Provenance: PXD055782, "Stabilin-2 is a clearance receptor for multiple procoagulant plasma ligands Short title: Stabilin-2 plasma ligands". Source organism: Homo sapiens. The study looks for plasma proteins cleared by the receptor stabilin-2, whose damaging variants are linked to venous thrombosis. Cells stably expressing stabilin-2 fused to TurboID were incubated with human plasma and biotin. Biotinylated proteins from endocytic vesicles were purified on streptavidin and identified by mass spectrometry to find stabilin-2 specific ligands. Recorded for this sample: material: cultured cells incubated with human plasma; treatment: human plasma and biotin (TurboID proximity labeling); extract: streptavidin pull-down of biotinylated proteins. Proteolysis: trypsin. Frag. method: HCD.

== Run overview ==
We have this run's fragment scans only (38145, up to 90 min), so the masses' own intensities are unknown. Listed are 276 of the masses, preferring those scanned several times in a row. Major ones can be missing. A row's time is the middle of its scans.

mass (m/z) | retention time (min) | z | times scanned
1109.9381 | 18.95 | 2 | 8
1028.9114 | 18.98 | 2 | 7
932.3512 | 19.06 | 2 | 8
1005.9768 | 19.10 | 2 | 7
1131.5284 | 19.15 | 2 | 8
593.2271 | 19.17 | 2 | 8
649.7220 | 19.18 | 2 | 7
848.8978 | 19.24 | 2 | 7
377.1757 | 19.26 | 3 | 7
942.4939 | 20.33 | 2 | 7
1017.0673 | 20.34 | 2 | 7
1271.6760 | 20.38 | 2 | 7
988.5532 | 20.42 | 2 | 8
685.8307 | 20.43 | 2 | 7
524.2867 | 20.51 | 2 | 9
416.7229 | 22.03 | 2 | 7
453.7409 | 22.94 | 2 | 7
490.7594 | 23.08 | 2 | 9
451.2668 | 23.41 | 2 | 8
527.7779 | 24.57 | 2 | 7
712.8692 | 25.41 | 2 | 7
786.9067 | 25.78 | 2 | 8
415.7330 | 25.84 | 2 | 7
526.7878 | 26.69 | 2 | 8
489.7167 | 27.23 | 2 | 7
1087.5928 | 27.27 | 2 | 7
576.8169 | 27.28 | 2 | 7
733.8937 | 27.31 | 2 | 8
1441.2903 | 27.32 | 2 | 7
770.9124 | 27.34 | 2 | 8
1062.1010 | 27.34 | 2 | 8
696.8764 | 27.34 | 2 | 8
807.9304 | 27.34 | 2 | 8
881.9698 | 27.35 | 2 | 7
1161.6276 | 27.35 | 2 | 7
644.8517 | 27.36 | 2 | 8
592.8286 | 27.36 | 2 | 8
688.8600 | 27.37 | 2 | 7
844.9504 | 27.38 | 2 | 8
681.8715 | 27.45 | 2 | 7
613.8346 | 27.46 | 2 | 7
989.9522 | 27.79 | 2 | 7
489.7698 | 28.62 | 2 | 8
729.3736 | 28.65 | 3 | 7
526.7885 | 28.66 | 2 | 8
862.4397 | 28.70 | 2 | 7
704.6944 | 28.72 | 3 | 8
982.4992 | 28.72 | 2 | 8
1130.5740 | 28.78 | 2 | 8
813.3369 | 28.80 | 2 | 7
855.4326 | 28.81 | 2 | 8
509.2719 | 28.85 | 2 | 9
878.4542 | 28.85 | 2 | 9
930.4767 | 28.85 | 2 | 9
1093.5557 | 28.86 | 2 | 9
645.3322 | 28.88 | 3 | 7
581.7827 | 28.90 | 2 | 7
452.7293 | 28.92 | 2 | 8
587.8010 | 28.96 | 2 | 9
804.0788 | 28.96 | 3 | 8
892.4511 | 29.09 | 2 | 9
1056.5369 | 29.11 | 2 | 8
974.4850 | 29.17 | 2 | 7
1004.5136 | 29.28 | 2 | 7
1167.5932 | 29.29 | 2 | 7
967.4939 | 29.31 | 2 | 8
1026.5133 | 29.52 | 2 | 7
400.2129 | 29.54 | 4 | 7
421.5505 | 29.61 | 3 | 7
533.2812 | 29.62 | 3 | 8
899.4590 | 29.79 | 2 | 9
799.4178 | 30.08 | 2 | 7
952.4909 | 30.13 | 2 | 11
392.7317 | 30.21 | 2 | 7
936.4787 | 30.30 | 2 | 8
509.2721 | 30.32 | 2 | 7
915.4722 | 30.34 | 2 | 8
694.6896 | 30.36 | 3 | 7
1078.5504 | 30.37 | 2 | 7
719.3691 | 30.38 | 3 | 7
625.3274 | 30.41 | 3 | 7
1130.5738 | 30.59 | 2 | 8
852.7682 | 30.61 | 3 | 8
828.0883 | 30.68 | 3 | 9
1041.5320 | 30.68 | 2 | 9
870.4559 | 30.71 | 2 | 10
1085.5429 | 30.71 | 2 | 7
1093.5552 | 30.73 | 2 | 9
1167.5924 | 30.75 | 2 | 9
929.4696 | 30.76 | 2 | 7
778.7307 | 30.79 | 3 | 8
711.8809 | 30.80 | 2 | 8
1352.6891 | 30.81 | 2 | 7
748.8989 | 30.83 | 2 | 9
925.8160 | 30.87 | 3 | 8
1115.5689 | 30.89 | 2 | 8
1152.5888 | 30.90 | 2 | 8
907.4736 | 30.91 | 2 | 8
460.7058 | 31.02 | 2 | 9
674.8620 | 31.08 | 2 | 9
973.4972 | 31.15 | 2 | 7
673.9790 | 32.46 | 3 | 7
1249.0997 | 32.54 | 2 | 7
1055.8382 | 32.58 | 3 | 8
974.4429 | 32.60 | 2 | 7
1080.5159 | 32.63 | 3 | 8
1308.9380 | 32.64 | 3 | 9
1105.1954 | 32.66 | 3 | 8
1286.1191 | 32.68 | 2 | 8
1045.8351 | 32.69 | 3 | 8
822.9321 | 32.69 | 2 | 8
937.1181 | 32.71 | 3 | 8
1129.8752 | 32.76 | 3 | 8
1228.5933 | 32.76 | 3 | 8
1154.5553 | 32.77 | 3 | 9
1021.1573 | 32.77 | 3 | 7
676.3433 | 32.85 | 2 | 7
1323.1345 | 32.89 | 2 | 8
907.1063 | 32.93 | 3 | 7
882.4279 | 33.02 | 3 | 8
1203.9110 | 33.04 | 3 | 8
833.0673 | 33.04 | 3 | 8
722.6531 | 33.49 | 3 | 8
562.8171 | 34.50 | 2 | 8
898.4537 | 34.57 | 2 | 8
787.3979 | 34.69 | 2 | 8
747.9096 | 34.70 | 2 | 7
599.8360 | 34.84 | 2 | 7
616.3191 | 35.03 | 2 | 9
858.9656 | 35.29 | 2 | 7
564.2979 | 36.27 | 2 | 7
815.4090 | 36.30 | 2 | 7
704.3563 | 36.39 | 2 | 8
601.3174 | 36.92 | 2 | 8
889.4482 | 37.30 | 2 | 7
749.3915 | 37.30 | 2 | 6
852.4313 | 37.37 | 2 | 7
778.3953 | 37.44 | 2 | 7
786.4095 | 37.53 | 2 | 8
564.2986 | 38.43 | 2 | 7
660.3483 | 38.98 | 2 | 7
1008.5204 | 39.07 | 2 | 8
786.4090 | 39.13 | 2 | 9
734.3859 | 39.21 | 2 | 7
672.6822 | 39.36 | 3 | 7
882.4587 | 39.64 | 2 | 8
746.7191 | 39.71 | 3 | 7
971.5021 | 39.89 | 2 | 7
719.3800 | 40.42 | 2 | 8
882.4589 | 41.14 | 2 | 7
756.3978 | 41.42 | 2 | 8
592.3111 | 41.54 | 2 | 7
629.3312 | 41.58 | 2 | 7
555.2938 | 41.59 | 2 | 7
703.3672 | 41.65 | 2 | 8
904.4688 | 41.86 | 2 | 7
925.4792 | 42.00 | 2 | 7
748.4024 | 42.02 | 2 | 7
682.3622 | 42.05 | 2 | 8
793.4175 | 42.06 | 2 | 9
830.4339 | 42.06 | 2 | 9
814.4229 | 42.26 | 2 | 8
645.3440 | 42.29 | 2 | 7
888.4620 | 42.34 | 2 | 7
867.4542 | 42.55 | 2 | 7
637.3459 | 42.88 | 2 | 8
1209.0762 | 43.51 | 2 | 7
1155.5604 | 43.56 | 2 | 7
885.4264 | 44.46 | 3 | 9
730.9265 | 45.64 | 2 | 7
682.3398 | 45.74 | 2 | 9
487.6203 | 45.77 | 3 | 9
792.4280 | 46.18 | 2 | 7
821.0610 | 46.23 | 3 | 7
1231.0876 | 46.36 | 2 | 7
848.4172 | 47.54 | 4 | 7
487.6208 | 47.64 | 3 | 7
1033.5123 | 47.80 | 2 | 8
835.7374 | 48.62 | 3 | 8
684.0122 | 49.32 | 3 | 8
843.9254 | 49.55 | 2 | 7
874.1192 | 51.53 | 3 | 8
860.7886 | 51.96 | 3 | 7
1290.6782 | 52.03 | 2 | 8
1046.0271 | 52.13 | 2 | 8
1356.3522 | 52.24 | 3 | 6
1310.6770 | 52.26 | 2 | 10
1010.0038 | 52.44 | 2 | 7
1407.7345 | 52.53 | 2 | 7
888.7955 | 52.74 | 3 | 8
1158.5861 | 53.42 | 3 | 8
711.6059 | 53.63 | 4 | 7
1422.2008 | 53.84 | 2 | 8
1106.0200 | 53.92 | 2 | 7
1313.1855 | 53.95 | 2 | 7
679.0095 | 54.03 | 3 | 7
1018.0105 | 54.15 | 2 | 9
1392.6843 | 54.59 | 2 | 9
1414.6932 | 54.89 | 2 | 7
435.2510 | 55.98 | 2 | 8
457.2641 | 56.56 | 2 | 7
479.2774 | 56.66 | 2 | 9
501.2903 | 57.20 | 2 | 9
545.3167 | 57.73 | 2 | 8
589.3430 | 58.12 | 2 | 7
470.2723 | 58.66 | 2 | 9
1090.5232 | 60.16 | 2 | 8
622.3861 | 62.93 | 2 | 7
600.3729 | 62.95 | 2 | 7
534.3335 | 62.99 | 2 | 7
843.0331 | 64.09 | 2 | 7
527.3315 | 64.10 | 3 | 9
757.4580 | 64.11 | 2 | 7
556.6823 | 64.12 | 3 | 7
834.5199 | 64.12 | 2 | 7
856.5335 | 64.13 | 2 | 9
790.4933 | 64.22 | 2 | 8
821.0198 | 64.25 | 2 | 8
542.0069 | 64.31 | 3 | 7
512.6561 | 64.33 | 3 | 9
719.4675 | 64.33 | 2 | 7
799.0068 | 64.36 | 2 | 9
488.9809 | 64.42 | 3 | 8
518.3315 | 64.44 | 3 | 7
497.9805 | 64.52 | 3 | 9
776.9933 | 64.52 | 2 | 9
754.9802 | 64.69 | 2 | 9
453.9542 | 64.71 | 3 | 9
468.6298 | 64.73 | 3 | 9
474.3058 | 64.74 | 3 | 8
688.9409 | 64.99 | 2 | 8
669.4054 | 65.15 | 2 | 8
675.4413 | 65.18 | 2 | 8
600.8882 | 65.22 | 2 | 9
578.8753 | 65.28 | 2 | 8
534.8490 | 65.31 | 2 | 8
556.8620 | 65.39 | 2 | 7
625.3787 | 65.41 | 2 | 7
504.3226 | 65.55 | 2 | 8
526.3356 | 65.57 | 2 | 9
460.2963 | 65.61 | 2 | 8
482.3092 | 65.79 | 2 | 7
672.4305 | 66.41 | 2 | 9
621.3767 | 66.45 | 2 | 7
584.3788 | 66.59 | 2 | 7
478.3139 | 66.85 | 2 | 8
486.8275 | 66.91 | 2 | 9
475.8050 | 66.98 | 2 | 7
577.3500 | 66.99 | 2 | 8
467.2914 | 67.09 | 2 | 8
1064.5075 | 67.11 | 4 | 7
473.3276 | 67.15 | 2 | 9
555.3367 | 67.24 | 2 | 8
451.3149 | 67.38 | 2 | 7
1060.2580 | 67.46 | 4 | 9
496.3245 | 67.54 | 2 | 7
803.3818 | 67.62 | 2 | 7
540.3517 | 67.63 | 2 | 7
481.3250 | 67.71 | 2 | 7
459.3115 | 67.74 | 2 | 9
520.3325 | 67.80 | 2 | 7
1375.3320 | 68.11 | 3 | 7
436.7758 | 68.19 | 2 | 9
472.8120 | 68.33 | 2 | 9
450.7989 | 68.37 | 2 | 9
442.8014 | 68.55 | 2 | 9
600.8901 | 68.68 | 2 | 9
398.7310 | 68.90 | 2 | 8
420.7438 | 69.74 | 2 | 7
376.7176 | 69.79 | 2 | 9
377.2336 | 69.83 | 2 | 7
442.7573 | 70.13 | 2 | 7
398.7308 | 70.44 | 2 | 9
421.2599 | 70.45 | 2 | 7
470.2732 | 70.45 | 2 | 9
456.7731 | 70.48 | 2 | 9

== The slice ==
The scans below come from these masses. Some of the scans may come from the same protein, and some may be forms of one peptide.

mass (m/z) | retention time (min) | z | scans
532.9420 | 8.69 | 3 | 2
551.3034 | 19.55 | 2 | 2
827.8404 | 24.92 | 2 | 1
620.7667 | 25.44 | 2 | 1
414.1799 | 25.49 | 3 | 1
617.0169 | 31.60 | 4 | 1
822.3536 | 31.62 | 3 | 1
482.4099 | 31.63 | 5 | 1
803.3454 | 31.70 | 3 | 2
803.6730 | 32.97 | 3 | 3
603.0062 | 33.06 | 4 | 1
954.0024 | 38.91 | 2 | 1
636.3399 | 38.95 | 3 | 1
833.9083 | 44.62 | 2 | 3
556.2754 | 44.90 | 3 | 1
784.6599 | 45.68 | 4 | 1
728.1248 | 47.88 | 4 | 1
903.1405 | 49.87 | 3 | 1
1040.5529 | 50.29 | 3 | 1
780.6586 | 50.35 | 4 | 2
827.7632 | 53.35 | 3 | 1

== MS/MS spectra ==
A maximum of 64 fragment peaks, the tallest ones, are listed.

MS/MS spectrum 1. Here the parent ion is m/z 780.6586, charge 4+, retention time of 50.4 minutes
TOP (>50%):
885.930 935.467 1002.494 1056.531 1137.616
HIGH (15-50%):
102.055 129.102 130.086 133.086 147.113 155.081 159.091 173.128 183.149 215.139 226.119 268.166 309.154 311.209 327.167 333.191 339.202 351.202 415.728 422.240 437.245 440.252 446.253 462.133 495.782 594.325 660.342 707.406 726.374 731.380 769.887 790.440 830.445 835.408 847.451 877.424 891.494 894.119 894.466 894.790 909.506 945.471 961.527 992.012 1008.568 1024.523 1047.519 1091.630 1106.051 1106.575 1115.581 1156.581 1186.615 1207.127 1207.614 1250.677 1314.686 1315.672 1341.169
Peak identities: 102.055 -> Imm-E, 129.102 -> y1-H2O, 130.086 -> y1-NH3, 147.113 -> y1, 155.081 -> internal-PG, 183.149 -> a2, 215.139 -> internal-LT, 226.119 -> internal-PGA, 268.166 -> b3, 311.209 -> a4, 327.167 -> internal-PGAT, 339.202 -> b4, 415.728 -> y8++, 422.240 -> b5-H2O, 440.252 -> b5, 594.325 -> b7, 660.342 -> y6, 707.406 -> b8, 726.374 -> y14++, 731.380 -> y7, 769.887 -> y15++, 790.440 -> b9-H2O, 830.445 -> y8, 835.408 -> y16++, 877.424 -> y17-NH3++, 885.930 -> y17++, 891.494 -> b10-H2O, 894.119 -> y26+++, 894.466 -> b18-H2O++, 909.506 -> b10, 935.467 -> y18++, 945.471 -> y9, 992.012 -> y19++, 1002.494 -> y10, 1008.568 -> b11, 1047.519 -> y20-H2O++, 1056.531 -> y20++, 1106.051 -> y21++, 1115.581 -> y11, 1137.616 -> b12, 1156.581 -> y22++, 1186.615 -> y12, 1207.127 -> y23++, 1314.686 -> y13
Shortlist:
1) LPGATPGLTTVEIVTMSHQALGDVAGRGNEK [likely, 65%]
2) PLGATPGLTTVEIVTMSHQALGDVAGRGNEK [unlikely, 35%]

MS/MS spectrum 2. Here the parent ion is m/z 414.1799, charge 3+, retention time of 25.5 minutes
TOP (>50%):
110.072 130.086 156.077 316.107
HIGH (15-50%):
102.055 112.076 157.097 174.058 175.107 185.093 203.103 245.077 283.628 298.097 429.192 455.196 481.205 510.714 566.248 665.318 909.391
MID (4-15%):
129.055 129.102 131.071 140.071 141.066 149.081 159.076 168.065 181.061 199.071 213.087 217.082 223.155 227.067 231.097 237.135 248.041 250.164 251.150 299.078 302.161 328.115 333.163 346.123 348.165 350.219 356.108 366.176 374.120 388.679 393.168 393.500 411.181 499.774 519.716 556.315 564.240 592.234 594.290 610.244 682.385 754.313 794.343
Peak identities: 102.055 -> Imm-E, 110.072 -> Imm-H, 156.077 -> y1, 175.107 -> a2, 185.093 -> b2-H2O, 203.103 -> b2, 213.087 -> internal-TE-H2O, 217.082 -> internal-ED-CO, 223.155 -> internal-HI-CO, 227.067 -> internal-ED-H2O, 231.097 -> internal-TE, 237.135 -> internal-VH, 245.077 -> internal-ED, 251.150 -> internal-HI, 283.628 -> y4++, 298.097 -> y2-H2O, 316.107 -> y2, 328.115 -> internal-TED-H2O, 333.163 -> y5++, 346.123 -> internal-TED, 348.165 -> internal-EVH-H2O, 350.219 -> internal-VHI, 356.108 -> internal-EDE-H2O, 366.176 -> internal-EVH, 374.120 -> internal-EDE, 388.679 -> y6-H2O++, 411.181 -> y3-H2O, 429.192 -> y3, 455.196 -> y7++, 481.205 -> internal-DEVH, 510.714 -> y8-H2O++, 519.716 -> y8++, 566.248 -> y4, 665.318 -> y5, 909.391 -> y7
Shortlist:
1) TTEDEVHIC[+57.0215]H [confident, 99%]

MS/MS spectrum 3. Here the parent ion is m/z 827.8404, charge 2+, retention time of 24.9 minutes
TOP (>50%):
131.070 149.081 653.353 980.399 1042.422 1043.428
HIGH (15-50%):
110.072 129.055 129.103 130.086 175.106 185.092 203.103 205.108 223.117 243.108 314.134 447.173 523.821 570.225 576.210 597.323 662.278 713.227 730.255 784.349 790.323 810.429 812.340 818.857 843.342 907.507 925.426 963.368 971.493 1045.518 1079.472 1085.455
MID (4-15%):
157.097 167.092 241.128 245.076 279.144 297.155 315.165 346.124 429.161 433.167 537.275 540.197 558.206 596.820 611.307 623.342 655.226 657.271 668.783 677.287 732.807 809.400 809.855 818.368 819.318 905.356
Relative to scan 2, this peptide measures about 414.15 Da heavier. Shared peaks include that scan's b2. Shifted by that mass: scan 2's y1 to 570.225 (y5 here), y2 to 730.255 (y6 here), y3 to 843.342 (y7 here), y4 to 980.399 (y8 here), y5 to 1079.472 (y9 here).
Peak identities: 110.072 -> Imm-H, 175.106 -> a2, 185.092 -> b2-H2O, 203.103 -> b2, 314.134 -> b3-H2O, 346.124 -> internal-TED, 429.161 -> b4-H2O, 433.167 -> y4, 447.173 -> b4, 540.197 -> internal-C[+57.0215]HNQ, 558.206 -> b5-H2O, 570.225 -> y5, 576.210 -> b5, 657.271 -> b6-H2O, 662.278 -> y11++, 668.783 -> b11++, 713.227 -> y6-NH3, 730.255 -> y6, 732.807 -> b12++, 784.349 -> a7, 790.323 -> b13++, 812.340 -> b7, 819.318 -> precursor-NH3++, 843.342 -> y7, 925.426 -> b8, 963.368 -> y8-NH3, 980.399 -> y8, 1079.472 -> y9, 1085.455 -> b9
Shortlist:
1) TTEDEVHIC[+57.0215]HNQDG [confident, 99%]

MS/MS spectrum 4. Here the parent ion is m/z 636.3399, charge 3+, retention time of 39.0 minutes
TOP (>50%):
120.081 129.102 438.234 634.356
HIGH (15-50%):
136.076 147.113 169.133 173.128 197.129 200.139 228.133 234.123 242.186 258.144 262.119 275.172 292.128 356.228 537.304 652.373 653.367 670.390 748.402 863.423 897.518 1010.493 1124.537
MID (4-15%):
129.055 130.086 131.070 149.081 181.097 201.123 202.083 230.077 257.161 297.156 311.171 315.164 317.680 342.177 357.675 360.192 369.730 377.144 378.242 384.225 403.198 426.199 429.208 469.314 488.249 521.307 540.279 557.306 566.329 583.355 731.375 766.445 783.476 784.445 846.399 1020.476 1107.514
Peak identities: 120.081 -> Imm-F, 129.102 -> y1-H2O, 130.086 -> y1-NH3, 136.076 -> Imm-Y, 147.113 -> y1, 169.133 -> internal-PV-CO, 173.128 -> internal-SI-CO, 197.129 -> internal-PV, 200.139 -> internal-NI-CO, 201.123 -> internal-SI, 202.083 -> internal-NS, 228.133 -> internal-NI, 230.077 -> internal-DN, 234.123 -> internal-NF-CO, 242.186 -> b2, 257.161 -> y2-H2O, 258.144 -> y2-NH3, 262.119 -> internal-NF, 275.172 -> y2, 292.128 -> internal-YQ, 297.156 -> internal-INS-H2O, 311.171 -> internal-NPV, 315.164 -> internal-INS, 317.680 -> y5++, 342.177 -> internal-NIN, 356.228 -> b3, 360.192 -> internal-PVY, 377.144 -> internal-NFD, 426.199 -> internal-DNPV, 429.208 -> internal-NINS, 438.234 -> y3, 469.314 -> b4, 488.249 -> internal-PVYQ, 537.304 -> y4, 566.329 -> b5-NH3, 583.355 -> b5, 634.356 -> y5, 652.373 -> b6-H2O, 653.367 -> b6-NH3, 670.390 -> b6, 731.375 -> y6-NH3, 748.402 -> y6, 766.445 -> b7-NH3, 783.476 -> b7, 846.399 -> y7-NH3, 863.423 -> y7, 897.518 -> b8, 1010.493 -> y8, 1107.514 -> y9-NH3, 1124.537 -> y9
Shortlist:
1) LKNINSINFDNPVYQK [confident, 99%]

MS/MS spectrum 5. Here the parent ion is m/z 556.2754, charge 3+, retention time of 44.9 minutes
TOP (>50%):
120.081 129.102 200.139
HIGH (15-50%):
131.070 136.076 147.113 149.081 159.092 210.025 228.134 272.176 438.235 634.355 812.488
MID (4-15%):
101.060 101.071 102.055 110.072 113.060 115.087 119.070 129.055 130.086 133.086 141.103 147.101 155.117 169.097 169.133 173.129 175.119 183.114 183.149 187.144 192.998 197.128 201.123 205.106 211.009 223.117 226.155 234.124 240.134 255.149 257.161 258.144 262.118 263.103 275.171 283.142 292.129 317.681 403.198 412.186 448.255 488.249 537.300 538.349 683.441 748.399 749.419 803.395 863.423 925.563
Peak identities: 101.071 -> Imm-Q, 120.081 -> Imm-F, 129.102 -> y1-H2O, 130.086 -> y1-NH3, 136.076 -> Imm-Y, 147.113 -> y1, 200.139 -> a2, 228.134 -> b2, 257.161 -> y2-H2O, 258.144 -> y2-NH3, 275.171 -> y2, 317.681 -> y5++, 412.186 -> b4-NH3, 438.235 -> y3, 488.249 -> internal-PVYQ, 537.300 -> y4, 634.355 -> y5, 748.399 -> y6, 863.423 -> y7
Shortlist:
1) NINSIN[+0.9840]FDNPVYQK [possible, 45%]
2) NIN[+0.9840]SINFDNPVYQK [possible, 40%]
3) NINSINFDNPVYQK isolated at M+1 [unlikely, 5%]

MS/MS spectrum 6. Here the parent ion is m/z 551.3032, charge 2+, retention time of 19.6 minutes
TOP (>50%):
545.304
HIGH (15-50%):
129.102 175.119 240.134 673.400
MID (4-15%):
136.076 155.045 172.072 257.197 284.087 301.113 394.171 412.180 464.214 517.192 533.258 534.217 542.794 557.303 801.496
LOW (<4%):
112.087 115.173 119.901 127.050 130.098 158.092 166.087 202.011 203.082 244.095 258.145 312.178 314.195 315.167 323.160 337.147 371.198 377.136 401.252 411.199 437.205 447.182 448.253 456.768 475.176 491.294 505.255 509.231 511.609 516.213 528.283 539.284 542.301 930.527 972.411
Peak identities: 112.087 -> Imm-R-NH3, 155.045 -> b2-NH3, 158.092 -> y1-NH3, 172.072 -> b2, 175.119 -> y1, 240.134 -> internal-EK-H2O, 257.197 -> internal-KK, 258.145 -> internal-EK, 284.087 -> b3-NH3, 301.113 -> b3, 371.198 -> b7++, 401.252 -> y7++, 411.199 -> b4-H2O, 412.180 -> b4-NH3, 448.253 -> y4, 456.768 -> y8-H2O++, 528.283 -> y5-NH3, 542.301 -> precursor-H2O++, 542.794 -> precursor-NH3++, 545.304 -> y5, 557.303 -> b5, 673.400 -> y6, 801.496 -> y7, 930.527 -> y8
Shortlist:
1) GNEKKPSSVR [confident, 99%]

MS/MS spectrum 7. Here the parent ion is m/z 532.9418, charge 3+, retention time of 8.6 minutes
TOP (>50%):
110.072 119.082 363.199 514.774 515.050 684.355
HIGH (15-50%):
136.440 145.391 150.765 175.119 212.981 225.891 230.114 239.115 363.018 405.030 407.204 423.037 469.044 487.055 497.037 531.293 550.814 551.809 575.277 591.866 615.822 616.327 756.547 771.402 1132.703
Peak identities: 110.072 -> Imm-H, 175.119 -> y1, 230.114 -> b2, 239.115 -> internal-HT, 363.199 -> y3, 514.774 -> y9++, 575.277 -> y5, 615.822 -> y11++, 616.327 -> y11++ isotope, 684.355 -> y12++, 771.402 -> y7
Shortlist:
1) TQHTTTRPVPDTSR [confident, 99%]

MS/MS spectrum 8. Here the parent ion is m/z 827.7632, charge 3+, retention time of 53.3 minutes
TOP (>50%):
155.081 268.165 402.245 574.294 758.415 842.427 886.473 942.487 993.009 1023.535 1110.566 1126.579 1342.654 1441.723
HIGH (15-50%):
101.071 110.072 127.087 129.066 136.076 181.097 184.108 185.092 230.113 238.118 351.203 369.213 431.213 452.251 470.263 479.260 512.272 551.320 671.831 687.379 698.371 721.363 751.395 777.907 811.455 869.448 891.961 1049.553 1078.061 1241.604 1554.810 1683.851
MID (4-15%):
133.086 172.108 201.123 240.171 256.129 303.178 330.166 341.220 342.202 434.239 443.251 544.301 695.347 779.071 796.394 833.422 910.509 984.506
Peak identities: 101.071 -> a2, 110.072 -> Imm-H, 127.087 -> internal-PG-CO, 129.066 -> b2, 155.081 -> internal-PG, 201.123 -> internal-TV, 230.113 -> b3, 238.118 -> internal-TPG-H2O, 256.129 -> internal-TPG, 268.165 -> internal-PGL, 303.178 -> y3, 330.166 -> internal-TVE, 342.202 -> internal-VEI, 369.213 -> internal-TPGL, 402.245 -> y4, 431.213 -> internal-TTVE, 443.251 -> internal-TVEI, 470.263 -> internal-PGLTT, 479.260 -> b6-H2O, 512.272 -> y10++, 574.294 -> y6, 671.831 -> y13++, 687.379 -> y7, 721.363 -> y14++, 751.395 -> y22+++, 758.415 -> y8, 777.907 -> y15++, 833.422 -> y16-H2O++, 842.427 -> y16++, 869.448 -> y9-NH3, 886.473 -> y9, 891.961 -> y17++, 942.487 -> y18++, 984.506 -> y19-NH3++, 993.009 -> y19++, 1023.535 -> y10, 1049.553 -> y20++, 1078.061 -> y21++, 1110.566 -> y11, 1126.579 -> y22++, 1241.604 -> y12, 1342.654 -> y13, 1441.723 -> y14, 1554.810 -> y15, 1683.851 -> y16
Shortlist:
1) GATPGLTTVEIVTMSHQALGDVAGR [confident, 99%]

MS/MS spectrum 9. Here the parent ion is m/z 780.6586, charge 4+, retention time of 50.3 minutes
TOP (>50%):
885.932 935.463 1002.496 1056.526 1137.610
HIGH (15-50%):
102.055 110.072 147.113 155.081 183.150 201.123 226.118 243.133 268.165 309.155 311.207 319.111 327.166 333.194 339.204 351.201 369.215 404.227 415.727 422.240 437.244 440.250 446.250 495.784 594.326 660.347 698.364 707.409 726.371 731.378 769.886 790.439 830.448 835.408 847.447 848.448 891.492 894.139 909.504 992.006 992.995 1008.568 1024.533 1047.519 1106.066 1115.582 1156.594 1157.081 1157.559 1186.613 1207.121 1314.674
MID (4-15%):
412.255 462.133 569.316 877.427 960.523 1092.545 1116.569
Peak identities: 102.055 -> Imm-E, 110.072 -> Imm-H, 147.113 -> y1, 155.081 -> internal-PG, 183.150 -> a2, 201.123 -> internal-TV, 243.133 -> internal-EI, 268.165 -> b3, 311.207 -> a4, 327.166 -> internal-GATP, 339.204 -> b4, 369.215 -> internal-TPGL, 412.255 -> a5, 415.727 -> y8++, 422.240 -> b5-H2O, 440.250 -> b5, 594.326 -> b7, 660.347 -> y6, 707.409 -> b8, 726.371 -> y14++, 731.378 -> y7, 769.886 -> y15++, 790.439 -> b9-H2O, 830.448 -> y8, 835.408 -> y16++, 877.427 -> y17-NH3++, 885.932 -> y17++, 891.492 -> b10-H2O, 894.139 -> y26+++, 909.504 -> b10, 935.463 -> y18++, 992.006 -> y19++, 1002.496 -> y10, 1008.568 -> b11, 1047.519 -> y20-H2O++, 1056.526 -> y20++, 1106.066 -> y21++, 1115.582 -> y11, 1137.610 -> b12, 1156.594 -> y22++, 1186.613 -> y12, 1207.121 -> y23++, 1314.674 -> y13
Shortlist:
1) PLGATPGLTTVEIVTMSHQALGDVAGRGNEK [possible, 45%]
2) LPGATPGLTTVEIVTMSHQALGDVAGRGNEK [unlikely, 30%]

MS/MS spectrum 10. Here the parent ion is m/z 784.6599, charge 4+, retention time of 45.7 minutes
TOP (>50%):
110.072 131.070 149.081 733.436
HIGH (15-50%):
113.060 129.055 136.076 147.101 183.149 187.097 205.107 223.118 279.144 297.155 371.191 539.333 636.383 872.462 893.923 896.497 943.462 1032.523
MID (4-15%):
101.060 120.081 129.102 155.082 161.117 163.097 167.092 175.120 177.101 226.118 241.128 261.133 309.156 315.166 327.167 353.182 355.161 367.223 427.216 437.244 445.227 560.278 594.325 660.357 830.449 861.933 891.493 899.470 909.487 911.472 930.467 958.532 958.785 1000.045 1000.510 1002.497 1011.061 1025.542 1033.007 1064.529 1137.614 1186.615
Peak identities: 110.072 -> Imm-H, 129.102 -> y1-H2O, 183.149 -> a2, 226.118 -> internal-PGA, 327.167 -> internal-PGAT, 594.325 -> b7, 830.449 -> y8, 861.933 -> y17-CH4SO++, 891.493 -> b10-H2O, 893.923 -> y17++, 899.470 -> y26+++, 911.472 -> b18++, 943.462 -> y18++, 1002.497 -> y10, 1032.523 -> y20-CH4SO++, 1064.529 -> y20++, 1137.614 -> b12, 1186.615 -> y12
Shortlist:
1) LPGATPGLTTVEIVTM[+15.9949]SHQALGDVAGRGNEK [probable, 90%]

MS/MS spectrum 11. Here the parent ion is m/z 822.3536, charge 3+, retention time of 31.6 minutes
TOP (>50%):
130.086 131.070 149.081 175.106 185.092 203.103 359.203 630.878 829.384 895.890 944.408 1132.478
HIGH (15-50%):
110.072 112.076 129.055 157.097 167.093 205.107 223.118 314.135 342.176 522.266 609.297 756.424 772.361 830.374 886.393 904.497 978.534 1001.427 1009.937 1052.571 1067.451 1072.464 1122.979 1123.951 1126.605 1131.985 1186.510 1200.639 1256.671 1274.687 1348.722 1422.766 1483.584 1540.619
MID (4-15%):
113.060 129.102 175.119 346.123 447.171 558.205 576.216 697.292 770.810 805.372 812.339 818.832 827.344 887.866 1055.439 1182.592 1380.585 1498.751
Against scan 3, the neutral mass is about 810.37 Da heavier. The peaks in common include scan 3's b2, b4, b5 and b7. Moved by the same mass, divided by the ion's charge: scan 3's y5 to 1380.585 (y11 here), y6 to 1540.619 (y12 here), y11++ to 1067.451 (y17++ here).
Peak identities: 110.072 -> Imm-H, 175.106 -> a2, 175.119 -> y1, 185.092 -> b2-H2O, 203.103 -> b2, 314.135 -> b3-H2O, 342.176 -> y3-NH3, 346.123 -> internal-TED, 359.203 -> y3, 447.171 -> b4, 522.266 -> y4, 558.205 -> b5-H2O, 576.216 -> b5, 609.297 -> y5, 697.292 -> b11++, 770.810 -> y12++, 772.361 -> y6, 812.339 -> b7, 818.832 -> b13++, 827.344 -> y13++, 829.384 -> y7, 895.890 -> y14++, 944.408 -> y8, 1001.427 -> y16-NH3++, 1009.937 -> y16++, 1055.439 -> y9-NH3, 1067.451 -> y17++, 1072.464 -> y9, 1122.979 -> y18-H2O++, 1131.985 -> y18++, 1132.478 -> y18++ isotope, 1186.510 -> y10, 1380.585 -> y11, 1540.619 -> y12
Shortlist:
1) TTEDEVHIC[+57.0215]H[+57.0215]NQDGYSYPSR [probable, 90%]

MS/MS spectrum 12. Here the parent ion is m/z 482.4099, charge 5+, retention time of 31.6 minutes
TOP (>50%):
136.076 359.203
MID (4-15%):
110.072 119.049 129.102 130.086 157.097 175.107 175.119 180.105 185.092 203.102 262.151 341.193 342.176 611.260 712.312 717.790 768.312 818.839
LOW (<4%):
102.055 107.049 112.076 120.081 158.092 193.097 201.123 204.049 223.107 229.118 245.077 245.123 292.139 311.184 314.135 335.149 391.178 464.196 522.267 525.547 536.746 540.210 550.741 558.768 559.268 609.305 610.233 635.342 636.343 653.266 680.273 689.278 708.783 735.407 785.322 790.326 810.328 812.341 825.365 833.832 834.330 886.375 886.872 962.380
Relative to scan 11, this peptide measures about 57.03 Da lighter. The peaks in common include scan 11's b2, b7, y1, y3, y4 and y5. Moved by the same mass, divided by the ion's charge: that scan's b13++ to 790.326.
Peak identities: 102.055 -> Imm-E, 110.072 -> Imm-H, 136.076 -> Imm-Y, 158.092 -> y1-NH3, 175.107 -> a2, 175.119 -> y1, 180.105 -> y3++, 185.092 -> b2-H2O, 201.123 -> internal-EV-CO, 203.102 -> b2, 229.118 -> internal-EV, 245.077 -> internal-ED, 245.123 -> y2-NH3, 262.151 -> y2, 314.135 -> b3-H2O, 341.193 -> y3-H2O, 342.176 -> y3-NH3, 359.203 -> y3, 464.196 -> y8-NH3++, 522.267 -> y4, 609.305 -> y5, 790.326 -> b13++, 810.328 -> b14-NH3++, 812.341 -> b7, 818.839 -> b14++
Shortlist:
1) TTEDEVHIC[+57.0215]HNQDGYSYPSR [confident, 99%]

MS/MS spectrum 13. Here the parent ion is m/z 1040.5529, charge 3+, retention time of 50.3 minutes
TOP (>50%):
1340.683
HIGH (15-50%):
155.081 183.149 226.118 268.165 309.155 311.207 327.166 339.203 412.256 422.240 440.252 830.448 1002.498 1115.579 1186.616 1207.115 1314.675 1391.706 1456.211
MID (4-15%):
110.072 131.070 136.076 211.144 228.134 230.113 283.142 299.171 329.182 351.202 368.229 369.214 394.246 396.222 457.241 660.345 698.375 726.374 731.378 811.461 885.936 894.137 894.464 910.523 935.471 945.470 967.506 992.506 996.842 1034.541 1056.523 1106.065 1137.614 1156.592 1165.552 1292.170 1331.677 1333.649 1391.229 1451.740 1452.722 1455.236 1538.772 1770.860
Compared with scan 10, the neutral mass is about 15.97 Da lighter. The peaks in common include scan 10's b12, y8, y10 and y12. Moved by the same mass, divided by the ion's charge: that scan's y17++ to 885.936, y18++ to 935.471, y20++ to 1056.523.
Peak identities: 110.072 -> Imm-H, 155.081 -> internal-PG, 183.149 -> a2, 211.144 -> b2, 226.118 -> internal-PGA, 228.134 -> internal-VAG, 230.113 -> internal-GAT, 268.165 -> b3, 311.207 -> a4, 327.166 -> internal-PGAT, 339.203 -> b4, 369.214 -> internal-TPGL, 412.256 -> a5, 422.240 -> b5-H2O, 440.252 -> b5, 660.345 -> y6, 726.374 -> y14++, 731.378 -> y7, 830.448 -> y8, 885.936 -> y17++, 894.464 -> b18-H2O++, 935.471 -> y18++, 945.470 -> y9, 967.506 -> b19++, 1002.498 -> y10, 1034.541 -> precursor-H2O+++, 1056.523 -> y20++, 1106.065 -> y21++, 1115.579 -> y11, 1137.614 -> b12, 1156.592 -> y22++, 1186.616 -> y12, 1207.115 -> y23++, 1292.170 -> y25++, 1314.675 -> y13, 1331.677 -> y26-H2O++, 1340.683 -> y26++, 1391.229 -> y27++, 1451.740 -> y14, 1455.236 -> y29++, 1538.772 -> y15, 1770.860 -> y17
Shortlist:
1) LPGATPGLTTVEIVTMSHQALGDVAGRGNEK [probable, 90%]

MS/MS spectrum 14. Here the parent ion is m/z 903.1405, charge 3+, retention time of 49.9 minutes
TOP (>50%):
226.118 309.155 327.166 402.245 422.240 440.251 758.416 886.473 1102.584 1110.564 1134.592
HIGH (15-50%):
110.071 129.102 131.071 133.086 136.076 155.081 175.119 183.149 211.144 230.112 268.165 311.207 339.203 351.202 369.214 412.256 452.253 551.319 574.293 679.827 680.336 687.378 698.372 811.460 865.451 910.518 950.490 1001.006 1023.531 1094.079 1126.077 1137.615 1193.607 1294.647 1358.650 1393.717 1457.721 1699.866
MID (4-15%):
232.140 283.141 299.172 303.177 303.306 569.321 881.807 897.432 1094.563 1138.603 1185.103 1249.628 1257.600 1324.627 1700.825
Compared with scan 10, the neutral mass is about 428.21 Da lighter. Recurring here: scan 10's b12. Shifted by that mass, divided by the ion's charge: that scan's y8 to 402.245 (y4 here), y10 to 574.293 (y6 here), y12 to 758.416 (y8 here), y17++ to 679.827 (y13++ here).
Peak identities: 110.071 -> Imm-H, 155.081 -> internal-PG, 175.119 -> y1, 183.149 -> a2, 211.144 -> b2, 226.118 -> internal-PGA, 230.112 -> internal-GAT, 232.140 -> y2, 268.165 -> b3, 303.177 -> y3, 311.207 -> a4, 327.166 -> internal-PGAT, 339.203 -> b4, 369.214 -> internal-TPGL, 402.245 -> y4, 412.256 -> a5, 422.240 -> b5-H2O, 440.251 -> b5, 574.293 -> y6, 679.827 -> y13++, 687.378 -> y7, 758.416 -> y8, 865.451 -> y26+++, 881.807 -> precursor-CH4SO+++, 886.473 -> y9, 950.490 -> y18++, 1001.006 -> y19++, 1023.531 -> y10, 1102.584 -> y22-CH4SO++, 1110.564 -> y11, 1126.077 -> y22-NH3++, 1134.592 -> y22++, 1137.615 -> b12, 1185.103 -> y23++, 1193.607 -> y12-CH4SO, 1257.600 -> y12, 1294.647 -> y13-CH4SO, 1358.650 -> y13, 1393.717 -> y14-CH4SO, 1457.721 -> y14
Shortlist:
1) LPGATPGLTTVEIVTM[+15.9949]SHQALGDVAGR [confident, 99%]

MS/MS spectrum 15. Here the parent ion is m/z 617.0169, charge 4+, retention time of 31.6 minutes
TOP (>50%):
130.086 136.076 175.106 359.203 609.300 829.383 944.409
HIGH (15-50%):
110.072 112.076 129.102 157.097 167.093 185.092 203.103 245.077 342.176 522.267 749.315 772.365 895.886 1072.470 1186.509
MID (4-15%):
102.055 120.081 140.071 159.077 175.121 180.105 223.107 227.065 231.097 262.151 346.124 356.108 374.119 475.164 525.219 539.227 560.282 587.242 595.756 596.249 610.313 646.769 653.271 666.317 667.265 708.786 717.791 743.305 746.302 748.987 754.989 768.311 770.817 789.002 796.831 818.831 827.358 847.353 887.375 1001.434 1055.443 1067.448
Same neutral mass as scan 11, at another charge and at about the same time. Shared peaks include scan 11's y7, y8, y9, y10, y12++, y13++, y14++ and y17++.
Peak identities: 102.055 -> Imm-E, 110.072 -> Imm-H, 136.076 -> Imm-Y, 175.106 -> a2, 175.121 -> y1, 180.105 -> y3++, 185.092 -> b2-H2O, 203.103 -> b2, 227.065 -> internal-ED-H2O, 231.097 -> internal-TE, 245.077 -> internal-ED, 262.151 -> y2, 342.176 -> y3-NH3, 346.124 -> internal-TED, 356.108 -> internal-EDE-H2O, 359.203 -> y3, 374.119 -> internal-EDE, 475.164 -> internal-TEDE, 522.267 -> y4, 609.300 -> y5, 754.989 -> y18+++, 770.817 -> y12++, 772.365 -> y6, 818.831 -> b13++, 827.358 -> y13++, 829.383 -> y7, 847.353 -> b14++, 887.375 -> y14-NH3++, 895.886 -> y14++, 944.409 -> y8, 1001.434 -> y16-NH3++, 1055.443 -> y9-NH3, 1067.448 -> y17++, 1072.470 -> y9, 1186.509 -> y10
Shortlist:
1) TTEDEVHIC[+57.0215]H[+57.0215]NQDGYSYPSR [probable, 85%]

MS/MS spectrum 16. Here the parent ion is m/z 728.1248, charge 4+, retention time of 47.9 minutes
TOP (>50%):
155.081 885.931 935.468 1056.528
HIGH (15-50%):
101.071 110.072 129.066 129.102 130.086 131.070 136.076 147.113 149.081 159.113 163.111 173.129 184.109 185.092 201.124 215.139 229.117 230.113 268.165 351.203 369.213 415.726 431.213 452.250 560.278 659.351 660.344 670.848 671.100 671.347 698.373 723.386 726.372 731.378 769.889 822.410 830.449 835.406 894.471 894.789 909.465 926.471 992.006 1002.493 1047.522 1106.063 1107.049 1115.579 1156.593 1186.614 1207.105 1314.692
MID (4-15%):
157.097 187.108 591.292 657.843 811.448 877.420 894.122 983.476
Compared with scan 13, this peptide measures about 210.17 Da lighter. Shared peaks include that scan's y13, y14++, y17++, y18++, y20++, y21++, y22++ and y23++.
Peak identities: 101.071 -> a2, 110.072 -> Imm-H, 129.066 -> b2, 129.102 -> y1-H2O, 130.086 -> y1-NH3, 147.113 -> y1, 155.081 -> internal-PG, 173.129 -> internal-TV-CO, 201.124 -> internal-TV, 215.139 -> internal-LT, 229.117 -> internal-VE, 230.113 -> b3, 268.165 -> internal-PGL, 369.213 -> internal-TPGL, 415.726 -> y8++, 431.213 -> internal-TTVE, 657.843 -> y13++, 660.344 -> y6, 670.848 -> y26++++, 671.100 -> y26++++ isotope, 671.347 -> y26++++ 2nd isotope, 726.372 -> y14++, 731.378 -> y7, 769.889 -> y15++, 830.449 -> y8, 835.406 -> y16++, 877.420 -> y17-NH3++, 885.931 -> y17++, 894.122 -> y26+++, 909.465 -> b10-H2O, 926.471 -> y18-H2O++, 935.468 -> y18++, 992.006 -> y19++, 1002.493 -> y10, 1047.522 -> y20-H2O++, 1056.528 -> y20++, 1106.063 -> y21++, 1115.579 -> y11, 1156.593 -> y22++, 1186.614 -> y12, 1207.105 -> y23++, 1314.692 -> y13
Shortlist:
1) GATPGLTTVEIVTMSHQALGDVAGRGNEK [confident, 99%]

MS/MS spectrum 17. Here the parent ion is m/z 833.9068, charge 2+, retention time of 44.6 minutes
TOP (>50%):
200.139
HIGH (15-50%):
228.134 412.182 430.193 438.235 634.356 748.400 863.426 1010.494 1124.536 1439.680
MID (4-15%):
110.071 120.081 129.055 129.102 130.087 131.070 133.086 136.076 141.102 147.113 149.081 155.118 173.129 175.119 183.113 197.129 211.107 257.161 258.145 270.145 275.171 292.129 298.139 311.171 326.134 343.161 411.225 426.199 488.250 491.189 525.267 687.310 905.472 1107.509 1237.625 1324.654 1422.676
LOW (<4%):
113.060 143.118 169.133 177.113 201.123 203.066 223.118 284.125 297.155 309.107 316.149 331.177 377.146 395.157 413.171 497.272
Compared with scan 4, the neutral mass is about 240.20 Da lighter. Recurring here: that scan's y1, y2, y3, y5, y6, y7, y8 and y9. Shifted by that mass: scan 4's b5 to 343.161 (b3 here), b6 to 430.193 (b4 here).
Peak identities: 120.081 -> Imm-F, 129.102 -> y1-H2O, 130.087 -> y1-NH3, 136.076 -> Imm-Y, 147.113 -> y1, 169.133 -> internal-PV-CO, 173.129 -> internal-SI-CO, 183.113 -> internal-SI-H2O, 197.129 -> internal-PV, 200.139 -> a2, 201.123 -> internal-SI, 203.066 -> internal-N[+0.9840]S, 211.107 -> b2-NH3, 228.134 -> b2, 257.161 -> y2-H2O, 258.145 -> y2-NH3, 275.171 -> y2, 292.129 -> internal-YQ, 298.139 -> internal-IN[+0.9840]S-H2O, 311.171 -> internal-NPV, 316.149 -> internal-IN[+0.9840]S, 326.134 -> b3-NH3, 343.161 -> b3, 377.146 -> internal-NFD, 412.182 -> b4-H2O, 413.171 -> b4-NH3, 426.199 -> internal-DNPV, 430.193 -> b4, 438.235 -> y3, 488.250 -> internal-PVYQ, 491.189 -> internal-NFDN, 525.267 -> b5-H2O, 634.356 -> y5, 748.400 -> y6, 863.426 -> y7, 1010.494 -> y8, 1107.509 -> y9-NH3, 1124.536 -> y9, 1237.625 -> y10, 1324.654 -> y11, 1439.680 -> y12
Shortlist:
1) NIN[+0.9840]SINFDNPVYQK [confident, 99%]

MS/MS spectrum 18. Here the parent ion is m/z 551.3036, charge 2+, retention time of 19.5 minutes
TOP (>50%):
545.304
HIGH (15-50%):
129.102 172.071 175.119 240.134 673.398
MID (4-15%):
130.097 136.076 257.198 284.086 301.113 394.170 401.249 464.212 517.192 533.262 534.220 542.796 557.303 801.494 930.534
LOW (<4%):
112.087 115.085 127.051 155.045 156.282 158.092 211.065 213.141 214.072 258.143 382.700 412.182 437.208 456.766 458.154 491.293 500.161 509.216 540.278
The same precursor as scan 6 and at about the same time. The peaks in common include that scan's b3, b5, y1, y5, y6, y7, y7++ and y8.
Peak identities: 112.087 -> Imm-R-NH3, 155.045 -> b2-NH3, 158.092 -> y1-NH3, 172.071 -> b2, 175.119 -> y1, 240.134 -> internal-EK-H2O, 257.198 -> internal-KK, 258.143 -> internal-EK, 284.086 -> b3-NH3, 301.113 -> b3, 401.249 -> y7++, 412.182 -> b4-NH3, 456.766 -> y8-H2O++, 540.278 -> b5-NH3, 545.304 -> y5, 557.303 -> b5, 673.398 -> y6, 801.494 -> y7, 930.534 -> y8
Shortlist:
1) GNEKKPSSVR [confident, 99%]

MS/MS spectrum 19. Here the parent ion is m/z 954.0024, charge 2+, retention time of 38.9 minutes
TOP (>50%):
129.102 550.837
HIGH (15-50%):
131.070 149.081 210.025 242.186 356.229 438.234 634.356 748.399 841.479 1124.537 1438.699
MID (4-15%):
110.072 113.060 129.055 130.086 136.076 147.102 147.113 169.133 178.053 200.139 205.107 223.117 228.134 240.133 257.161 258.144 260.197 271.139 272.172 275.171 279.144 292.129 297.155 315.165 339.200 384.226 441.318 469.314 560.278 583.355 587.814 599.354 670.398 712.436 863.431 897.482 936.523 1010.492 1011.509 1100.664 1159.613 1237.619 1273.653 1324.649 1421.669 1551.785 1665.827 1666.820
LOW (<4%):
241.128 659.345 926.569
The same neutral mass as scan 4, at another charge and at about the same time. The peaks in common include that scan's y1, y2, y3, y5, y6, y7, y8 and y9.
Peak identities: 129.102 -> y1-H2O, 130.086 -> y1-NH3, 136.076 -> Imm-Y, 147.113 -> y1, 242.186 -> b2, 257.161 -> y2-H2O, 258.144 -> y2-NH3, 275.171 -> y2, 297.155 -> internal-INS-H2O, 315.165 -> internal-INS, 339.200 -> b3-NH3, 356.229 -> b3, 438.234 -> y3, 441.318 -> a4, 469.314 -> b4, 583.355 -> b5, 634.356 -> y5, 748.399 -> y6, 863.431 -> y7, 1010.492 -> y8, 1124.537 -> y9, 1159.613 -> b10, 1237.619 -> y10, 1273.653 -> b11, 1324.649 -> y11, 1421.669 -> y12-NH3, 1438.699 -> y12, 1551.785 -> y13, 1665.827 -> y14, 1666.820 -> y14 isotope
Shortlist:
1) LKNINSINFDNPVYQK [confident, 99%]

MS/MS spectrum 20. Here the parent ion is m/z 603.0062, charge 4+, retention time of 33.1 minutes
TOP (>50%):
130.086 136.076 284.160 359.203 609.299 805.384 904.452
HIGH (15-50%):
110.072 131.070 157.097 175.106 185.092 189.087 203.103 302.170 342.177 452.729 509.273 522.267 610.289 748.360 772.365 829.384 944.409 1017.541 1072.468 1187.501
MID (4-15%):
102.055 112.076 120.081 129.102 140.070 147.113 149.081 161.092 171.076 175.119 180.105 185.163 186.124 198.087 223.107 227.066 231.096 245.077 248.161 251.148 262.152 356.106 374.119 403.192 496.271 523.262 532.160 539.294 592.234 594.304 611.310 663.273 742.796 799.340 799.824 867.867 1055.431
Compared with scan 12, this peptide measures about 0.98 Da heavier. Recurring here: that scan's b2, y1, y2, y3, y3++, y4 and y5.
Peak identities: 102.055 -> Imm-E, 110.072 -> Imm-H, 136.076 -> Imm-Y, 175.106 -> a2, 175.119 -> y1, 180.105 -> y3++, 185.092 -> b2-H2O, 203.103 -> b2, 227.066 -> internal-ED-H2O, 231.096 -> internal-TE, 245.077 -> internal-ED, 251.148 -> internal-HI, 262.152 -> y2, 342.177 -> y3-NH3, 356.106 -> internal-EDE-H2O, 359.203 -> y3, 374.119 -> internal-EDE, 522.267 -> y4, 609.299 -> y5, 742.796 -> y12++, 772.365 -> y6, 799.340 -> y13++, 829.384 -> y7, 867.867 -> y14++, 944.409 -> y8, 1072.468 -> y9, 1187.501 -> y10
Shortlist:
1) TTEDEVHIC[+57.0215]HN[+0.9840]QDGYSYPSR [probable, 95%]

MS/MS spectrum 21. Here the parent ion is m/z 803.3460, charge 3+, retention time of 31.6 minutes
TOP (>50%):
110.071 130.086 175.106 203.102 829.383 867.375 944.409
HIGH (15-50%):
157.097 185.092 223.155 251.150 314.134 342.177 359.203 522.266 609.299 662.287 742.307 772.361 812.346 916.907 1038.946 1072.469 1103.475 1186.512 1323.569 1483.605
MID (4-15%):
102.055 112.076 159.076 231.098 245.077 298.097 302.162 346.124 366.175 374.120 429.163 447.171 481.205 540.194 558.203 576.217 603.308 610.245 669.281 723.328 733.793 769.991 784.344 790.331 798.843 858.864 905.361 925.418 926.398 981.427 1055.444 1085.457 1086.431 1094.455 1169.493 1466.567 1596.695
The same neutral mass as scan 12, at another charge and at about the same time. Shared peaks include scan 12's b2, b7, b13++, y3, y4 and y5.
Peak identities: 102.055 -> Imm-E, 110.071 -> Imm-H, 175.106 -> a2, 185.092 -> b2-H2O, 203.102 -> b2, 223.155 -> internal-HI-CO, 231.098 -> internal-TE, 245.077 -> internal-ED, 251.150 -> internal-HI, 298.097 -> internal-C[+57.0215]H, 314.134 -> b3-H2O, 342.177 -> y3-NH3, 346.124 -> internal-TED, 359.203 -> y3, 366.175 -> internal-EVH, 374.120 -> internal-EDE, 429.163 -> b4-H2O, 447.171 -> b4, 481.205 -> internal-DEVH, 522.266 -> y4, 540.194 -> internal-C[+57.0215]HNQ, 558.203 -> b5-H2O, 576.217 -> b5, 609.299 -> y5, 662.287 -> y11++, 733.793 -> y12-NH3++, 742.307 -> y12++, 772.361 -> y6, 784.344 -> a7, 790.331 -> b13++, 798.843 -> y13++, 812.346 -> b7, 829.383 -> y7, 858.864 -> y14-NH3++, 867.375 -> y14++, 916.907 -> y15++, 925.418 -> b8, 926.398 -> y8-H2O, 944.409 -> y8, 981.427 -> y16++, 1038.946 -> y17++, 1055.444 -> y9-NH3, 1072.469 -> y9, 1085.457 -> b9, 1094.455 -> y18-H2O++, 1103.475 -> y18++, 1169.493 -> y10-NH3, 1186.512 -> y10, 1323.569 -> y11, 1466.567 -> y12-NH3, 1483.605 -> y12, 1596.695 -> y13
Shortlist:
1) TTEDEVHIC[+57.0215]HNQDGYSYPSR [confident, 99%]

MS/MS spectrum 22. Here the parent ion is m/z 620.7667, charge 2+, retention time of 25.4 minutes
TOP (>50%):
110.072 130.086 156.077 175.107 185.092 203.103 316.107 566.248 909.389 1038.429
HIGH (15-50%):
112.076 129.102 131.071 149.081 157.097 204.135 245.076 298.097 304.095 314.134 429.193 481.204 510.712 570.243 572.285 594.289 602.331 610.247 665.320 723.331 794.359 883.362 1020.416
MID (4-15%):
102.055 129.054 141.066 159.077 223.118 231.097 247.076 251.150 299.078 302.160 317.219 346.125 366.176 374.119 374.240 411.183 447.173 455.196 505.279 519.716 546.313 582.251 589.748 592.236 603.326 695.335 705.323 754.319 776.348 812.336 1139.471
The same neutral mass as scan 2, in a different charge state and at about the same time. Shared peaks include that scan's y1, y2, y3, y4, y5, y7, y7++ and y8++.
Peak identities: 102.055 -> Imm-E, 110.072 -> Imm-H, 156.077 -> y1, 175.107 -> a2, 185.092 -> b2-H2O, 203.103 -> b2, 231.097 -> internal-TE, 245.076 -> internal-ED, 251.150 -> internal-HI, 298.097 -> y2-H2O, 314.134 -> b3-H2O, 316.107 -> y2, 346.125 -> internal-TED, 366.176 -> internal-EVH, 374.119 -> internal-EDE, 411.183 -> y3-H2O, 429.193 -> y3, 447.173 -> b4, 455.196 -> y7++, 481.204 -> internal-DEVH, 510.712 -> y8-H2O++, 519.716 -> y8++, 566.248 -> y4, 570.243 -> y9++, 665.320 -> y5, 776.348 -> y6-H2O, 794.359 -> y6, 812.336 -> b7, 909.389 -> y7, 1020.416 -> y8-H2O, 1038.429 -> y8, 1139.471 -> y9
Shortlist:
1) TTEDEVHIC[+57.0215]H [confident, 99%]

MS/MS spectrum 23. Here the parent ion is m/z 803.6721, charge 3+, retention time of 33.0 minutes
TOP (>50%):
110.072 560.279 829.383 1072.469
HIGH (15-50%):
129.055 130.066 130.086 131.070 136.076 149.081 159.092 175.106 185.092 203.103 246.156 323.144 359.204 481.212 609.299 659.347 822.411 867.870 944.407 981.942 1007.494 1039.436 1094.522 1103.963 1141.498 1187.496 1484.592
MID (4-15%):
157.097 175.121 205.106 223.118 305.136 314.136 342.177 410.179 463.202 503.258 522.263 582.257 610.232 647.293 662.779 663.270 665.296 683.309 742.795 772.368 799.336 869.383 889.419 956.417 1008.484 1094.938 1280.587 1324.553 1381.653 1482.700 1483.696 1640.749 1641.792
Same neutral mass as scan 20, at another charge and at about the same time. Shared peaks include scan 20's y6, y7, y8, y9, y10, y12++, y13++ and y14++.
Peak identities: 110.072 -> Imm-H, 136.076 -> Imm-Y, 175.106 -> a2, 175.121 -> y1, 185.092 -> b2-H2O, 203.103 -> b2, 314.136 -> b3-H2O, 342.177 -> y3-NH3, 359.204 -> y3, 522.263 -> y4, 609.299 -> y5, 662.779 -> y11++, 742.795 -> y12++, 772.368 -> y6, 799.336 -> y13++, 829.383 -> y7, 867.870 -> y14++, 944.407 -> y8, 1039.436 -> y17++, 1072.469 -> y9, 1094.938 -> y18-H2O++, 1103.963 -> y18++, 1187.496 -> y10, 1324.553 -> y11, 1484.592 -> y12
Shortlist:
1) TTEDEVHIC[+57.0215]HN[+0.9840]QDGYSYPSR [confident, 98%]

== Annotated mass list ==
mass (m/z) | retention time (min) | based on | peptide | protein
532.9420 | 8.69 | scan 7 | TQHTTTRPVPDTSR | LDLR
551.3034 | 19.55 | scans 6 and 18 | GNEKKPSSVR | LDLR
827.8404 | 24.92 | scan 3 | TTEDEVHIC[+57.0215]HNQDG | LDLR
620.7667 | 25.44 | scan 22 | TTEDEVHIC[+57.0215]H | LDLR
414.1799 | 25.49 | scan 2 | TTEDEVHIC[+57.0215]H | LDLR
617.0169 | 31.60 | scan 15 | TTEDEVHIC[+57.0215]H[+57.0215]NQDGYSYPSR | LDLR
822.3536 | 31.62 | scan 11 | TTEDEVHIC[+57.0215]H[+57.0215]NQDGYSYPSR | LDLR
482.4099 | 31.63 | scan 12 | TTEDEVHIC[+57.0215]HNQDGYSYPSR | LDLR
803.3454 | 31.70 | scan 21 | TTEDEVHIC[+57.0215]HNQDGYSYPSR | LDLR
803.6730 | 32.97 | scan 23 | TTEDEVHIC[+57.0215]HN[+0.9840]QDGYSYPSR | LDLR
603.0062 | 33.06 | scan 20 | TTEDEVHIC[+57.0215]HN[+0.9840]QDGYSYPSR | LDLR
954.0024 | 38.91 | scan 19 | LKNINSINFDNPVYQK | LDLR
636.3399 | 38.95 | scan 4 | LKNINSINFDNPVYQK | LDLR
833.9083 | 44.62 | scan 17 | NIN[+0.9840]SINFDNPVYQK | LDLR
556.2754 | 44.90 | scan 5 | NINSIN[+0.9840]FDNPVYQK (modification uncertain) | LDLR
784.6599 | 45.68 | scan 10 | LPGATPGLTTVEIVTM[+15.9949]SHQALGDVAGRGNEK | LDLR
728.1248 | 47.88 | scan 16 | GATPGLTTVEIVTMSHQALGDVAGRGNEK | LDLR
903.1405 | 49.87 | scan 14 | LPGATPGLTTVEIVTM[+15.9949]SHQALGDVAGR | LDLR
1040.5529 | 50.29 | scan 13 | LPGATPGLTTVEIVTMSHQALGDVAGRGNEK | LDLR
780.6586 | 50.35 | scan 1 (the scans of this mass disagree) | LPGATPGLTTVEIVTMSHQALGDVAGRGNEK (uncertain) | LDLR, if the peptide is right
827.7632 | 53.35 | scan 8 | GATPGLTTVEIVTMSHQALGDVAGR | LDLR

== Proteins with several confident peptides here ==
- Scans 2, 3, 4, 5, 6, 7, 8, 10, 11, 12, 13, 14, 15, 16, 17, 18, 19, 20, 21, 22 and 23: 11 peptides of Low-density lipoprotein receptor (LDLR, P01130). These scans cover residues 738-788 and 815-850 of its 860 residues. Scan 1 may belong here too.